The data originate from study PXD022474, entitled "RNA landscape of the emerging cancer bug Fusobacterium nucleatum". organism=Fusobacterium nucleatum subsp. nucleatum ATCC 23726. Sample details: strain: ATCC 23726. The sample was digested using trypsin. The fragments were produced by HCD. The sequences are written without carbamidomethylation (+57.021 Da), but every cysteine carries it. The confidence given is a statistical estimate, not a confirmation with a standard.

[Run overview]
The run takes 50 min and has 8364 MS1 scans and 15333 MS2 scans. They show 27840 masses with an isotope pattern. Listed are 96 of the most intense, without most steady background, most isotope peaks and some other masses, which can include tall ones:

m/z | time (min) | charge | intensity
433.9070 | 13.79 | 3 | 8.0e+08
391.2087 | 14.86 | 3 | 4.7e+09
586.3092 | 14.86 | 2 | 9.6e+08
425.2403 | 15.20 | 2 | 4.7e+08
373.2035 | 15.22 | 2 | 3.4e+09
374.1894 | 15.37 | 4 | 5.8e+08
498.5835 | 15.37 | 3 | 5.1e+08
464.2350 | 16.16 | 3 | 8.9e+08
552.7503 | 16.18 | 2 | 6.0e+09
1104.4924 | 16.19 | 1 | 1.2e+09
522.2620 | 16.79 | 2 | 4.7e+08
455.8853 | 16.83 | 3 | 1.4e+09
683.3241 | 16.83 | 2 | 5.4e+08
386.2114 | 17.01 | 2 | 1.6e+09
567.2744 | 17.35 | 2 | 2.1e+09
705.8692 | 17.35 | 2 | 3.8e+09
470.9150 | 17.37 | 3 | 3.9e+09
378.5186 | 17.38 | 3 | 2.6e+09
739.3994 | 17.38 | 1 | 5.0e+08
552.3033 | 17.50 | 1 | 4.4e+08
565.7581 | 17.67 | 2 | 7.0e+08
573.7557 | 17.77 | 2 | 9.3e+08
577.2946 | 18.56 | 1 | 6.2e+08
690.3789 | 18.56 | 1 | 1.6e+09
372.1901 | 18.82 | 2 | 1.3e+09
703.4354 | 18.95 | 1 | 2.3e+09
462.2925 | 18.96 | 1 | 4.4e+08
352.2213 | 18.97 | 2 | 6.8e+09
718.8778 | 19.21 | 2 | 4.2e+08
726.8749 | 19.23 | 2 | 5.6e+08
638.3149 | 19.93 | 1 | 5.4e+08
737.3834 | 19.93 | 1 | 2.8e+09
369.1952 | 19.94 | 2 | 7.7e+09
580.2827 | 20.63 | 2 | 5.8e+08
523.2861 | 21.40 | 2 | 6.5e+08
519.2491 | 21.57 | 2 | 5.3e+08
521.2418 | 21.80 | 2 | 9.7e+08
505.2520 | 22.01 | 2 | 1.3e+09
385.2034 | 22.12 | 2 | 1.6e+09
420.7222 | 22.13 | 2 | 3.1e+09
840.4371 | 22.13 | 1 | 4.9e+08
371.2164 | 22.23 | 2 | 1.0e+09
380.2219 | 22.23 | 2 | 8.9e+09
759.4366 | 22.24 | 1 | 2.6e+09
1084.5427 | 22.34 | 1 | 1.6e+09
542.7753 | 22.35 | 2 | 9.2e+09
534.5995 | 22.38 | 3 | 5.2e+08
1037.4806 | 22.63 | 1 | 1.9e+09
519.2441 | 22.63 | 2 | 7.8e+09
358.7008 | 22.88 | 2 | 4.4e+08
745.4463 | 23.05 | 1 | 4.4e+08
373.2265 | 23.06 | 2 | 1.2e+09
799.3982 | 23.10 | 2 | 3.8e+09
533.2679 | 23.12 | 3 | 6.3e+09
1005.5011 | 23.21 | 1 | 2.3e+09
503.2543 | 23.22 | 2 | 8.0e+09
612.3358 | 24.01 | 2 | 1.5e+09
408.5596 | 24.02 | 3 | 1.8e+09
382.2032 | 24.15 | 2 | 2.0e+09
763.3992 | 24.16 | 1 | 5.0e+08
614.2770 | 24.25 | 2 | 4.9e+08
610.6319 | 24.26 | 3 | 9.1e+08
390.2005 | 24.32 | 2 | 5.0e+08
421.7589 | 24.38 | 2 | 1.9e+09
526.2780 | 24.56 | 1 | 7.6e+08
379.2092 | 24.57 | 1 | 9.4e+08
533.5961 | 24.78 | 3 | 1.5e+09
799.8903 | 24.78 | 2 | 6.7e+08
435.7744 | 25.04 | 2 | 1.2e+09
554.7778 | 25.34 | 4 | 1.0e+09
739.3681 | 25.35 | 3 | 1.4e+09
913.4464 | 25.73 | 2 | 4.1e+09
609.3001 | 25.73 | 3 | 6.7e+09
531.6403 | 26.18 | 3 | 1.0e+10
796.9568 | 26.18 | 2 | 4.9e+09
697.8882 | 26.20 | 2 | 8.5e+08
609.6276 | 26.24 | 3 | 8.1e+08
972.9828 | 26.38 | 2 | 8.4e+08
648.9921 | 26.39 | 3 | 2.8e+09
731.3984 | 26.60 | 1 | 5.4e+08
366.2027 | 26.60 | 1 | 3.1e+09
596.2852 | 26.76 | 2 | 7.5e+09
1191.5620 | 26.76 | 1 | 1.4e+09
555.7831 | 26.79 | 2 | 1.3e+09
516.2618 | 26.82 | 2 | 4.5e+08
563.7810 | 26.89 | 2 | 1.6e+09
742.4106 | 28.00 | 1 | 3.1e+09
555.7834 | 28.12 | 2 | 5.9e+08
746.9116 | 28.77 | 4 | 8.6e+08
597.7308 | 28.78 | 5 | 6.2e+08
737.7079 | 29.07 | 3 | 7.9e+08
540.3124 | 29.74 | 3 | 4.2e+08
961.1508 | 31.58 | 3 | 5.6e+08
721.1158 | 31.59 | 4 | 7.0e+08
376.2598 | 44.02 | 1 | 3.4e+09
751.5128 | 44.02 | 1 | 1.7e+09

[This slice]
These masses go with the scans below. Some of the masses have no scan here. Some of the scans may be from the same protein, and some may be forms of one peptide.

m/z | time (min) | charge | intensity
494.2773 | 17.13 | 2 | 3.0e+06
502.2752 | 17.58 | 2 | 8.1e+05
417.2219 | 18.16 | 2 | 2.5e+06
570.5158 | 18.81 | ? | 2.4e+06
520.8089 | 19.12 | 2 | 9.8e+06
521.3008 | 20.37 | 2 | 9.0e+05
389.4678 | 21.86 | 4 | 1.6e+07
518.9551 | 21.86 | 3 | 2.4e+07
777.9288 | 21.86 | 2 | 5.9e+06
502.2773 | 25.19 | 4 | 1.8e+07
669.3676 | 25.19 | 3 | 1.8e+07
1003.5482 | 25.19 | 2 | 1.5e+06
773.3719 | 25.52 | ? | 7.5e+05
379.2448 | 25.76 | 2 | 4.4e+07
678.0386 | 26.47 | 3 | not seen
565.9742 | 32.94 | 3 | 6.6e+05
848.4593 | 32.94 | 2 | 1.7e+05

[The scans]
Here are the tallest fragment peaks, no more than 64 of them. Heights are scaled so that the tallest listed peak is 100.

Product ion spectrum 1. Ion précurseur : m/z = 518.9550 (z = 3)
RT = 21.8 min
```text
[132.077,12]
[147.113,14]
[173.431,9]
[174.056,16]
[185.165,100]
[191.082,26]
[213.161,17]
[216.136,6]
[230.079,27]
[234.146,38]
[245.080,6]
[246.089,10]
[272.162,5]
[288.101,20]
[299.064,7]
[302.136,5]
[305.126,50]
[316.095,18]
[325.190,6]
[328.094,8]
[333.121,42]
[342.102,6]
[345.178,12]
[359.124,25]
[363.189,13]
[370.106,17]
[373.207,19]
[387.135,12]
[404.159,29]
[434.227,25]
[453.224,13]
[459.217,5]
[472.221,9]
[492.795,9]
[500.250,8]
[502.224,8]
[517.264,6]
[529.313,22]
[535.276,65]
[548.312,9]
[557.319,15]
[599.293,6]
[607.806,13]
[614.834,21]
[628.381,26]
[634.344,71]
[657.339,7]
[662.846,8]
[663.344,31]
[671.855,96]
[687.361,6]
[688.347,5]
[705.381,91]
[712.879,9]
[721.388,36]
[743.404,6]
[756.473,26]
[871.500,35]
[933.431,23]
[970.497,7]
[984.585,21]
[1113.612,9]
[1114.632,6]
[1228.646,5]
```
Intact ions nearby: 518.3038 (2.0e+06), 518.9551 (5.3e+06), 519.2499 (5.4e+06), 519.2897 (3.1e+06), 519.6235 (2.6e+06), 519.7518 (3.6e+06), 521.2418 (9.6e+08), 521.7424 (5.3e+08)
Possible peptides: {"LVNDELDKVRPEK": "high"}
Ion assignments:
147.113	y1
185.165	a2
213.161	b2
373.207	y3
492.795	y8 2+
529.313	y4
548.312	y9-H2O 2+
557.319	y9 2+
614.834	y10 2+
628.381	y5
662.846	y11-H2O 2+
663.344	y11-NH3 2+
671.855	y11 2+
712.879	y12-NH3 2+
721.388	y12 2+
756.473	y6
871.500	y7
984.585	y8
1113.612	y9
1228.646	y10

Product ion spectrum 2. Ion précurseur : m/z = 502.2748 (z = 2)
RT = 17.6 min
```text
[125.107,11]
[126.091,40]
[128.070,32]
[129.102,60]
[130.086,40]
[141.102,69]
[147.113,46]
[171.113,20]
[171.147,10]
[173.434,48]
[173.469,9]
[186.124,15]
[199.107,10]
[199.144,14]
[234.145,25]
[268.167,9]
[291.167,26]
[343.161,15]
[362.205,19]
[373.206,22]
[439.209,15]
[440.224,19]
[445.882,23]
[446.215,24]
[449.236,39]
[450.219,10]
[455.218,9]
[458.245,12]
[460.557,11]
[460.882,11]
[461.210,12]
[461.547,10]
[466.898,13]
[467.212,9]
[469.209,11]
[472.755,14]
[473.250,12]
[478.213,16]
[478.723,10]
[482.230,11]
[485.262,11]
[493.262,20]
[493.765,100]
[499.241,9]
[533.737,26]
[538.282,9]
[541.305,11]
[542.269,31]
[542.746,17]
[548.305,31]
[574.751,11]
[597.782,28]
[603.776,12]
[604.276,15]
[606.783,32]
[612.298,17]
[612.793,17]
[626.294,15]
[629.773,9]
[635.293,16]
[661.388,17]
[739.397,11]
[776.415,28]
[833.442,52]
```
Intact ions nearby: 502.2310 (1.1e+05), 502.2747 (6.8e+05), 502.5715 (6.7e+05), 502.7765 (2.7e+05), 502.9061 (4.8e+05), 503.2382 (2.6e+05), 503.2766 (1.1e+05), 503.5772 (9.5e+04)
Possible peptides: {"(ac)-KGDIVSAGSK": "fairly high"}
Ion assignments:
129.102	y1-H2O
130.086	y1-NH3
147.113	y1
171.113	b1
234.145	y2
291.167	y3
343.161	b3
362.205	y4
449.236	y5
493.765	precursor-NH3 2+
538.282	b5-NH3
548.305	y6
661.388	y7
776.415	y8
833.442	y9

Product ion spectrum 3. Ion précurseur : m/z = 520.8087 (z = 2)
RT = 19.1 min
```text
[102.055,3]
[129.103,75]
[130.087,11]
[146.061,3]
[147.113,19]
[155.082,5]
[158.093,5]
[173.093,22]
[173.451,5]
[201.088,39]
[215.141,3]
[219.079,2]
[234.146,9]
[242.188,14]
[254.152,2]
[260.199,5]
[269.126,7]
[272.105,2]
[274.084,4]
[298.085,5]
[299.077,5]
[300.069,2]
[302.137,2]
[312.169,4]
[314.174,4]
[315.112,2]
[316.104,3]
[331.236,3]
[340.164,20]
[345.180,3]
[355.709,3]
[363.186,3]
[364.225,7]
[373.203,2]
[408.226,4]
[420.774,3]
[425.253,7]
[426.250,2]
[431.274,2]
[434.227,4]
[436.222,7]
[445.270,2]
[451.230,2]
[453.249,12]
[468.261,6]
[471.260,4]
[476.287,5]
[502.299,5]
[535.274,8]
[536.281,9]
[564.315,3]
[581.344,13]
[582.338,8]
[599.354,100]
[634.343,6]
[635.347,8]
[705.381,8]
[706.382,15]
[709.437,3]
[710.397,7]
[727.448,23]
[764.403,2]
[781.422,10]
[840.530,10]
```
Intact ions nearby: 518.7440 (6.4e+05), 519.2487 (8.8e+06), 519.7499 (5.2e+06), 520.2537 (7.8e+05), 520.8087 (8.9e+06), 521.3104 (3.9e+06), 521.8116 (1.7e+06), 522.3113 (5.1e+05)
Possible peptides: {"AEIKPGNALK": "high"}
Ion assignments:
102.055	imm. E
129.103	y1-H2O
130.087	y1-NH3
147.113	y1
155.082	int PG
173.093	a2
201.088	b2
242.188	y2-H2O
260.199	y2
269.126	int PGN
314.174	b3
331.236	y3
340.164	int PGNA
355.709	y7-NH3 2+
364.225	y7 2+
420.774	y8 2+
445.270	y4
453.249	int PGNAL
476.287	y9-H2O 2+
502.299	y5
599.354	y6
710.397	b7
727.448	y7
764.403	b8-NH3
781.422	b8
840.530	y8

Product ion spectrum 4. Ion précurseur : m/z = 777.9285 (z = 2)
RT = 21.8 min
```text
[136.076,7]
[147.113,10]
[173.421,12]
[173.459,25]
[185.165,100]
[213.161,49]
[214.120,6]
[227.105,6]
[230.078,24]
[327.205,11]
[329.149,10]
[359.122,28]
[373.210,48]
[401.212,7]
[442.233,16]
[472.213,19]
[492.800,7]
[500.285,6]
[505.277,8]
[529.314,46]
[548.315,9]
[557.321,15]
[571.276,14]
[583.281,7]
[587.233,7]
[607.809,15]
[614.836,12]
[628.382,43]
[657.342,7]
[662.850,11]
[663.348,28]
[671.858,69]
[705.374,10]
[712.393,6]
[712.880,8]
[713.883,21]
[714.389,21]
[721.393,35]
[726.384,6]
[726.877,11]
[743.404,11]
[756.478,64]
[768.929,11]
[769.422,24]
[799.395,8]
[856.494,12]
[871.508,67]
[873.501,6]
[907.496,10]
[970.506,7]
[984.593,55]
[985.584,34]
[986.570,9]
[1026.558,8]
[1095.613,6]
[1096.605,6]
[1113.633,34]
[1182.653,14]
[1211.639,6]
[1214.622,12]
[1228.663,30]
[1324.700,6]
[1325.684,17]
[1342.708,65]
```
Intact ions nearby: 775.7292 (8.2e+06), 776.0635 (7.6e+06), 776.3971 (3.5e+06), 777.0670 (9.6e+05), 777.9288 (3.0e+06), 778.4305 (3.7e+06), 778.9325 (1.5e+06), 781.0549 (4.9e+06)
Same neutral mass as scan 1, at another charge and at about the same time. The peaks in common include that scan's y8, y8 2+, y9, y9 2+, y10, y10 2+, y11 2+ and y12 2+.
Possible peptides: {"LVNDELDKVRPEK": "high"}
Ion assignments:
147.113	y1
185.165	a2
213.161	b2
214.120	int VN
227.105	int PE
230.078	int ND
327.205	b3
329.149	int VND
359.122	int NDE
373.210	y3
442.233	b4
492.800	y8 2+
529.314	y4
548.315	y9-H2O 2+
557.321	y9 2+
571.276	b5
614.836	y10 2+
628.382	y5
662.850	y11-H2O 2+
663.348	y11-NH3 2+
671.858	y11 2+
712.393	y12-H2O 2+
712.880	y12-NH3 2+
721.393	y12 2+
756.478	y6
768.929	precursor-H2O 2+
769.422	precursor-NH3 2+
799.395	b7
871.508	y7
984.593	y8
1026.558	b9
1096.605	y9-NH3
1113.633	y9
1182.653	b10
1211.639	y10-NH3
1228.663	y10
1324.700	y11-H2O
1325.684	y11-NH3
1342.708	y11

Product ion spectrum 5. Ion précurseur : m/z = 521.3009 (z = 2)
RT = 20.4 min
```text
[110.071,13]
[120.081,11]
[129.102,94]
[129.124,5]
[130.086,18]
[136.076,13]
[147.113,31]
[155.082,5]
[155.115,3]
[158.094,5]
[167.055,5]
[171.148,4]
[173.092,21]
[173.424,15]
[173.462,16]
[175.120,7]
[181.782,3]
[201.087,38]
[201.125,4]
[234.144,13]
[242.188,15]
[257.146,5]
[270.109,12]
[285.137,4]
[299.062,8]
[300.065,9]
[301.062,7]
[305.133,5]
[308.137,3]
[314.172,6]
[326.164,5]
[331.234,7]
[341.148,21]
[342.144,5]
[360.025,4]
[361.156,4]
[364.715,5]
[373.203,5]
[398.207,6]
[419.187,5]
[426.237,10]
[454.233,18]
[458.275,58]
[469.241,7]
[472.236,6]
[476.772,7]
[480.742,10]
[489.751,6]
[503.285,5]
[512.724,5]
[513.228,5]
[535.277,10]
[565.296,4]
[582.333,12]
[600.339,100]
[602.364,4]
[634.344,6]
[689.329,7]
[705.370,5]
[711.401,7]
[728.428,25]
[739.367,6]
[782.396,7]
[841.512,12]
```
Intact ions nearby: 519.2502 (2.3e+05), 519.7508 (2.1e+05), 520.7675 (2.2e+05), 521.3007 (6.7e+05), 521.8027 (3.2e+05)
Relative to scan 3, this peptide measures about 0.98 Da heavier. Shared peaks include that scan's b2, b3, y1 and y3. Shifted by that mass, divided by the ion's charge: scan 3's b8 to 782.396, y5 to 503.285, y6 to 600.339, y7 to 728.428, y7 2+ to 364.715.
Possible peptides: {"AEIKPGN(deam)ALK": "fairly high"}
Ion assignments:
129.102	y1-H2O
130.086	y1-NH3
147.113	y1
173.092	a2
201.087	b2
242.188	y2-H2O
270.109	int PGN(deam)
314.172	b3
331.234	y3
341.148	int PGN(deam)A
364.715	y7 2+
454.233	int PGN(deam)AL
476.772	y9-H2O 2+
503.285	y5
600.339	y6
711.401	y7-NH3
728.428	y7
782.396	b8
841.512	y8

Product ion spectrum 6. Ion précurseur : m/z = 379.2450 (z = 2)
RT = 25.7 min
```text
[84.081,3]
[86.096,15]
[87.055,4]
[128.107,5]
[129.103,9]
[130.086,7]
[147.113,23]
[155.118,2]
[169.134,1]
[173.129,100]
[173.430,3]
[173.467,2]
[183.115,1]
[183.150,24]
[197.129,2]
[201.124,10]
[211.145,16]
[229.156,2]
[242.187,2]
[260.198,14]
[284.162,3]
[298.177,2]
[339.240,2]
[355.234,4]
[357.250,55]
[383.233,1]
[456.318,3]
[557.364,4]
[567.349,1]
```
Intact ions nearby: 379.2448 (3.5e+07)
Possible peptides: {"SLTVPLK": "high"}
Ion assignments:
84.081	imm. K-NH3
86.096	imm. L/I
129.103	y1-H2O
130.086	y1-NH3
147.113	y1
169.134	int VP-CO
173.129	a2
183.115	b2-H2O
183.150	int PL-CO
197.129	int VP
201.124	b2
211.145	int PL
242.187	y2-H2O
260.198	y2
284.162	b3-H2O
298.177	int TVP
339.240	y3-H2O
357.250	y3
383.233	b4-H2O
456.318	y4
557.364	y5

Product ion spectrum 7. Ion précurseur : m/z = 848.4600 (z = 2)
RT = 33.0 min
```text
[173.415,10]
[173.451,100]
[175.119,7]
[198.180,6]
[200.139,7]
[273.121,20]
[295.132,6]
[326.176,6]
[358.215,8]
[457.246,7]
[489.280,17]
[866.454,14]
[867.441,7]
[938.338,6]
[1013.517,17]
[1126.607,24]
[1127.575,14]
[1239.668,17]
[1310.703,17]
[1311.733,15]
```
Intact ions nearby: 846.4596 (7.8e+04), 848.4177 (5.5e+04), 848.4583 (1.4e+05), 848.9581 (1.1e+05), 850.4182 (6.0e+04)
Possible peptides: {"SANIALLFYVDGEKR": "high"}
Ion assignments:
175.119	y1
273.121	b3
457.246	b5
489.280	y4
866.454	y7
1013.517	y8
1126.607	y9
1239.668	y10
1310.703	y11

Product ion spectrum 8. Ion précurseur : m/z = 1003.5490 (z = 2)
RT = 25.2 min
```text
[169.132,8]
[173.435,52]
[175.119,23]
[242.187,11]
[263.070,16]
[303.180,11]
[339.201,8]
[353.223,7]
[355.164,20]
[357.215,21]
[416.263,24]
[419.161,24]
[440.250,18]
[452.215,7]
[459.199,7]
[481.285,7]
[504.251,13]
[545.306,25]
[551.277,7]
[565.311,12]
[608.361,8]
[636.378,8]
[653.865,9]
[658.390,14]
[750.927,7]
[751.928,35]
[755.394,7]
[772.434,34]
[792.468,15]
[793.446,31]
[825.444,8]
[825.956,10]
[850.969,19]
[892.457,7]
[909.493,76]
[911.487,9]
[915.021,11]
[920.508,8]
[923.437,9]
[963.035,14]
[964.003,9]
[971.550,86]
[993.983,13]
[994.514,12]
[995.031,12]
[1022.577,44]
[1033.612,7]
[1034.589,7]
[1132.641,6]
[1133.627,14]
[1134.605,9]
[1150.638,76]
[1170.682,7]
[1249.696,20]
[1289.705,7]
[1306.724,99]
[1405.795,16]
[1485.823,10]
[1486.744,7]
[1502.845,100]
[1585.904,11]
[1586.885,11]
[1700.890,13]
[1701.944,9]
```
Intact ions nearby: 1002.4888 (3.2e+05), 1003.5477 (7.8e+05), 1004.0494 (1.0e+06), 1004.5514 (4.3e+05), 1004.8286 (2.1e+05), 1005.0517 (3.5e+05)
Possible peptides: {"LKDM(ox)PVGVQIHNIELQR": "high"}
Ion assignments:
175.119	y1
242.187	b2
263.070	int DM(ox)
303.180	y2
339.201	b3-H2O
357.215	b3
416.263	y3
440.250	b4-CH4SO
504.251	b4
545.306	y4
653.865	y11 2+
658.390	y5
751.928	y13 2+
772.434	y6
792.468	b8-CH4SO
793.446	y14-CH4SO 2+
825.444	y14 2+
909.493	y7
971.550	precursor-CH4SO 2+
995.031	precursor-NH3 2+
1022.577	y8
1033.612	b10-CH4SO
1150.638	y9
1249.696	y10
1289.705	y11-NH3
1306.724	y11
1405.795	y12
1485.823	y13-NH3
1502.845	y13

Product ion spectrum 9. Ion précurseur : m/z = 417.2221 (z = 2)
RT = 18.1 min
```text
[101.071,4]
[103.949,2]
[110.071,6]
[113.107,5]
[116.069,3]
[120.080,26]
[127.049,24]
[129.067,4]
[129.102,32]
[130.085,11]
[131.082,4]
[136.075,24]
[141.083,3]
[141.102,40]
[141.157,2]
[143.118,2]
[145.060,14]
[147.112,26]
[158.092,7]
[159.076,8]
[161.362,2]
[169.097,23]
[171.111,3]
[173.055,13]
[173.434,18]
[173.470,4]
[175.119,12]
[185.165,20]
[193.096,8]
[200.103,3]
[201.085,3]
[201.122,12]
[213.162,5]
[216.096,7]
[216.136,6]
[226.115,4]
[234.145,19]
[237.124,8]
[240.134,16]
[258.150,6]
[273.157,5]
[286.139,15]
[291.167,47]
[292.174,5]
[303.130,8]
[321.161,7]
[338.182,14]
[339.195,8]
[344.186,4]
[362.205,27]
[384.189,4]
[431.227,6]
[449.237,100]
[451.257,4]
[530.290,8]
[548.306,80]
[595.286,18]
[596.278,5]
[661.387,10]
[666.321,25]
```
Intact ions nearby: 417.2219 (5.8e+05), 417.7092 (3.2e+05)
Compared with scan 2, this peptide measures about 170.11 Da lighter. The peaks in common include scan 2's y1, y2, y3, y4, y5, y6 and y7. Shifted by that mass: that scan's b3 to 173.055 (b2 here).
Possible peptides: {"GDIVSAGSK": "high"}
Ion assignments:
101.071	int AG-CO
129.067	int AG
129.102	y1-H2O
130.085	y1-NH3
131.082	int SA-CO
145.060	a2
147.112	y1
159.076	int SA
173.055	b2
185.165	int IV-CO
213.162	int IV
216.096	int SAG
216.136	y2-H2O
234.145	y2
258.150	a3
273.157	y3-H2O
286.139	b3
291.167	y3
303.130	int SAGS
344.186	y4-H2O
362.205	y4
431.227	y5-H2O
449.237	y5
530.290	y6-H2O
548.306	y6
661.387	y7

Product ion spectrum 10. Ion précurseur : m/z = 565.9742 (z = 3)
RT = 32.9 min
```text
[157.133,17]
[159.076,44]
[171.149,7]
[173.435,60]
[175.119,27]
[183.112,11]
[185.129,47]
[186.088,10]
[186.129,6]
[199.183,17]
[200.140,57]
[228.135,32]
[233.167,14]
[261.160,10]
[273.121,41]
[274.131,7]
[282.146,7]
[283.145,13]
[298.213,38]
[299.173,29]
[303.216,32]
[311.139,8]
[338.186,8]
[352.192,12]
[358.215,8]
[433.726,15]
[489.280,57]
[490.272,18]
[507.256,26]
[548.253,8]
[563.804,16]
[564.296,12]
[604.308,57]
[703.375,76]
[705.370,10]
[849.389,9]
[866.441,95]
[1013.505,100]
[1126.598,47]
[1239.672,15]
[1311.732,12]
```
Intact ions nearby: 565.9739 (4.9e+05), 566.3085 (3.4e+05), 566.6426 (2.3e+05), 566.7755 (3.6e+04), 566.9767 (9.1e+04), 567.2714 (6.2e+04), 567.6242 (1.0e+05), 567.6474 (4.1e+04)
Same neutral mass as scan 7, in a different charge state and at about the same time. Shared peaks include that scan's b3, y1, y4, y7, y8, y9 and y10.
Possible peptides: {"SANIALLFYVDGEKR": "high"}
Ion assignments:
157.133	int IA-CO
159.076	b2
175.119	y1
185.129	int IA
186.088	int AN
200.140	int NI-CO
228.135	int NI
233.167	int LF-CO
261.160	int LF
273.121	b3
283.145	int FY-CO
298.213	int IAL
299.173	int ANI
303.216	y2
311.139	int FY
352.192	y6 2+
433.726	y7 2+
489.280	y4
507.256	y8 2+
563.804	y9 2+
604.308	y5
703.375	y6
866.441	y7
1013.505	y8
1126.598	y9
1239.672	y10

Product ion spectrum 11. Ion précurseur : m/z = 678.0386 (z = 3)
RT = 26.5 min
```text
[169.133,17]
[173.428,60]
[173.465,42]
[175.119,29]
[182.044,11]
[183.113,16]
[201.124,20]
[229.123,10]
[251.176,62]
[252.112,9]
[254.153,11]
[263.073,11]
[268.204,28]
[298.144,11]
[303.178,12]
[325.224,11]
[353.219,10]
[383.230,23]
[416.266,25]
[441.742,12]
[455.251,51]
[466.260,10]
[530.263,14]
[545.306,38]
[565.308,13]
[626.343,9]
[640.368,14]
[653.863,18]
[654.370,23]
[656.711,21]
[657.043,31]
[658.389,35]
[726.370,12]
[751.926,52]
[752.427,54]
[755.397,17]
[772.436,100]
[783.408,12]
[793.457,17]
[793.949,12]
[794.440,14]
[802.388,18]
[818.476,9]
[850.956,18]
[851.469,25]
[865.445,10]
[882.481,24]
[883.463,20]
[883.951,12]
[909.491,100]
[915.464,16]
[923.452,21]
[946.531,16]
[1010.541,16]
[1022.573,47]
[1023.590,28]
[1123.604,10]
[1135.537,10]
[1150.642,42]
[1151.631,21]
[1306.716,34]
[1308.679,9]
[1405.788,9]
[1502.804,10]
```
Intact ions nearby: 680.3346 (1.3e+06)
Compared with scan 8, the neutral mass is about 26.01 Da heavier. Recurring here: scan 8's y6, y7, y8, y9, y11, y11 2+, y12 and y13 2+. Shifted by that mass: scan 8's b2 to 268.204, b3 to 383.230, b4 to 530.263.
Possible peptides: {"(+26)-LKDM(ox)PVGVQIHNIELQR": "medium"}
Ion assignments:
175.119	y1
183.113	b3-H2O 2+
251.176	b2-NH3
268.204	b2
303.178	y2
353.219	int PVGV
383.230	b3
416.266	y3
441.742	b8 2+
455.251	y7 2+
530.263	b4
545.306	y4
640.368	y5-H2O
653.863	y11 2+
654.370	y11 2+ isotope
656.711	precursor-CH4SO 3+
657.043	precursor-CH4SO 3+ isotope
658.389	y5
751.926	y13 2+
752.427	y13 2+ isotope
755.397	y6-NH3
772.436	y6
783.408	b7
818.476	b8-CH4SO
865.445	b8-NH3
882.481	b8
909.491	y7
946.531	b9-CH4SO
1010.541	b9
1022.573	y8
1123.604	b10
1150.642	y9
1306.716	y11
1405.788	y12

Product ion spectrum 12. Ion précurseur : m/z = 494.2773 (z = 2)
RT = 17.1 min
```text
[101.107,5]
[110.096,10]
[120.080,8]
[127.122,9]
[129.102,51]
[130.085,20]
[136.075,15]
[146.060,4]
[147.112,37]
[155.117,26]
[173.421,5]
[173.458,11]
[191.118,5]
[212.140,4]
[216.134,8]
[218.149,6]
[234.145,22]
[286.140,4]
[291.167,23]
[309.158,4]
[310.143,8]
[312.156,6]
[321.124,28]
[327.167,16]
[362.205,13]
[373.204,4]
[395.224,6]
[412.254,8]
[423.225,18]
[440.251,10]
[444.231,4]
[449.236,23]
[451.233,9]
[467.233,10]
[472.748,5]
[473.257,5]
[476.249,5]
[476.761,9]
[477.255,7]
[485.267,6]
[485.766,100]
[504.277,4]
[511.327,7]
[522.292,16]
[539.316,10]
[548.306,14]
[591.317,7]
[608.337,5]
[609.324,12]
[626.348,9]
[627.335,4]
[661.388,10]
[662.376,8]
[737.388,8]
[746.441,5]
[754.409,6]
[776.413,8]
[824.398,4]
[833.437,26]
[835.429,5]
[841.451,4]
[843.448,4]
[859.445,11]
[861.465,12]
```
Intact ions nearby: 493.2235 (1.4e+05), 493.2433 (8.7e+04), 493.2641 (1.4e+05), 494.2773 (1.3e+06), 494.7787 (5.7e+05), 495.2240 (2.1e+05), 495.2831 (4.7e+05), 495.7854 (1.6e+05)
Against scan 2, the neutral mass is about 16.00 Da lighter. Recurring here: that scan's y2, y3, y4, y5, y6, y7, y8 and y9. Moved by the same mass: scan 2's b1 to 155.117, b3 to 327.167.
Possible peptides: {"(+26)-KGDIVSAGSK": "fairly high"}
Ion assignments:
101.107	imm. K
127.122	a1
129.102	y1-H2O
130.085	y1-NH3
147.112	y1
155.117	b1
212.140	b2
216.134	y2-H2O
234.145	y2
286.140	int GDI
291.167	y3
309.158	b3-H2O
310.143	b3-NH3
327.167	b3
362.205	y4
412.254	a4
423.225	b4-NH3
440.251	b4
449.236	y5
485.267	precursor-H2O 2+
485.766	precursor-NH3 2+
511.327	a5
522.292	b5-NH3
539.316	b5
548.306	y6
608.337	b6-H2O
609.324	b6-NH3
626.348	b6
661.388	y7
737.388	b8-NH3
754.409	b8
776.413	y8
833.437	y9
841.451	b9

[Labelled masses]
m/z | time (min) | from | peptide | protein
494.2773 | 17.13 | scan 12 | (+26)-KGDIVSAGSK | rplB
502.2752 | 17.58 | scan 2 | (ac)-KGDIVSAGSK | rplB
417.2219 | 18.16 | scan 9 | GDIVSAGSK | rplB
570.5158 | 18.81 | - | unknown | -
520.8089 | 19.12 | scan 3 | AEIKPGNALK | rplB
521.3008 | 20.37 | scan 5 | AEIKPGN(deam)ALK | rplB
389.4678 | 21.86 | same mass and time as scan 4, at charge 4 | LVNDELDKVRPEK | rplB
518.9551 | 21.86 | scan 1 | LVNDELDKVRPEK | rplB
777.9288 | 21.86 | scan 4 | LVNDELDKVRPEK | rplB
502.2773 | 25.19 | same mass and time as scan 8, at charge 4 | LKDM(ox)PVGVQIHNIELQR | rplB
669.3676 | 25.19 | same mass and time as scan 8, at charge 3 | LKDM(ox)PVGVQIHNIELQR | rplB
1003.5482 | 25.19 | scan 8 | LKDM(ox)PVGVQIHNIELQR | rplB
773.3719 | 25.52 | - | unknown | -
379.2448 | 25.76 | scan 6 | SLTVPLK | rplB
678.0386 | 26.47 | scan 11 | (+26)-LKDM(ox)PVGVQIHNIELQR (uncertain) | rplB, if the peptide is right
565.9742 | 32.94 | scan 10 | SANIALLFYVDGEKR | rplB
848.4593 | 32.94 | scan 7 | SANIALLFYVDGEKR | rplB

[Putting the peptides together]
- Scans 1, 2, 3, 4, 5, 6, 7, 8, 9, 10 and 12: 7 peptides of Large ribosomal subunit protein uL2 (rplB, Q8RIF8). These scans cover residues 19-38, 88-102 and 112-148 of its 276 residues. Scan 11 may belong here too.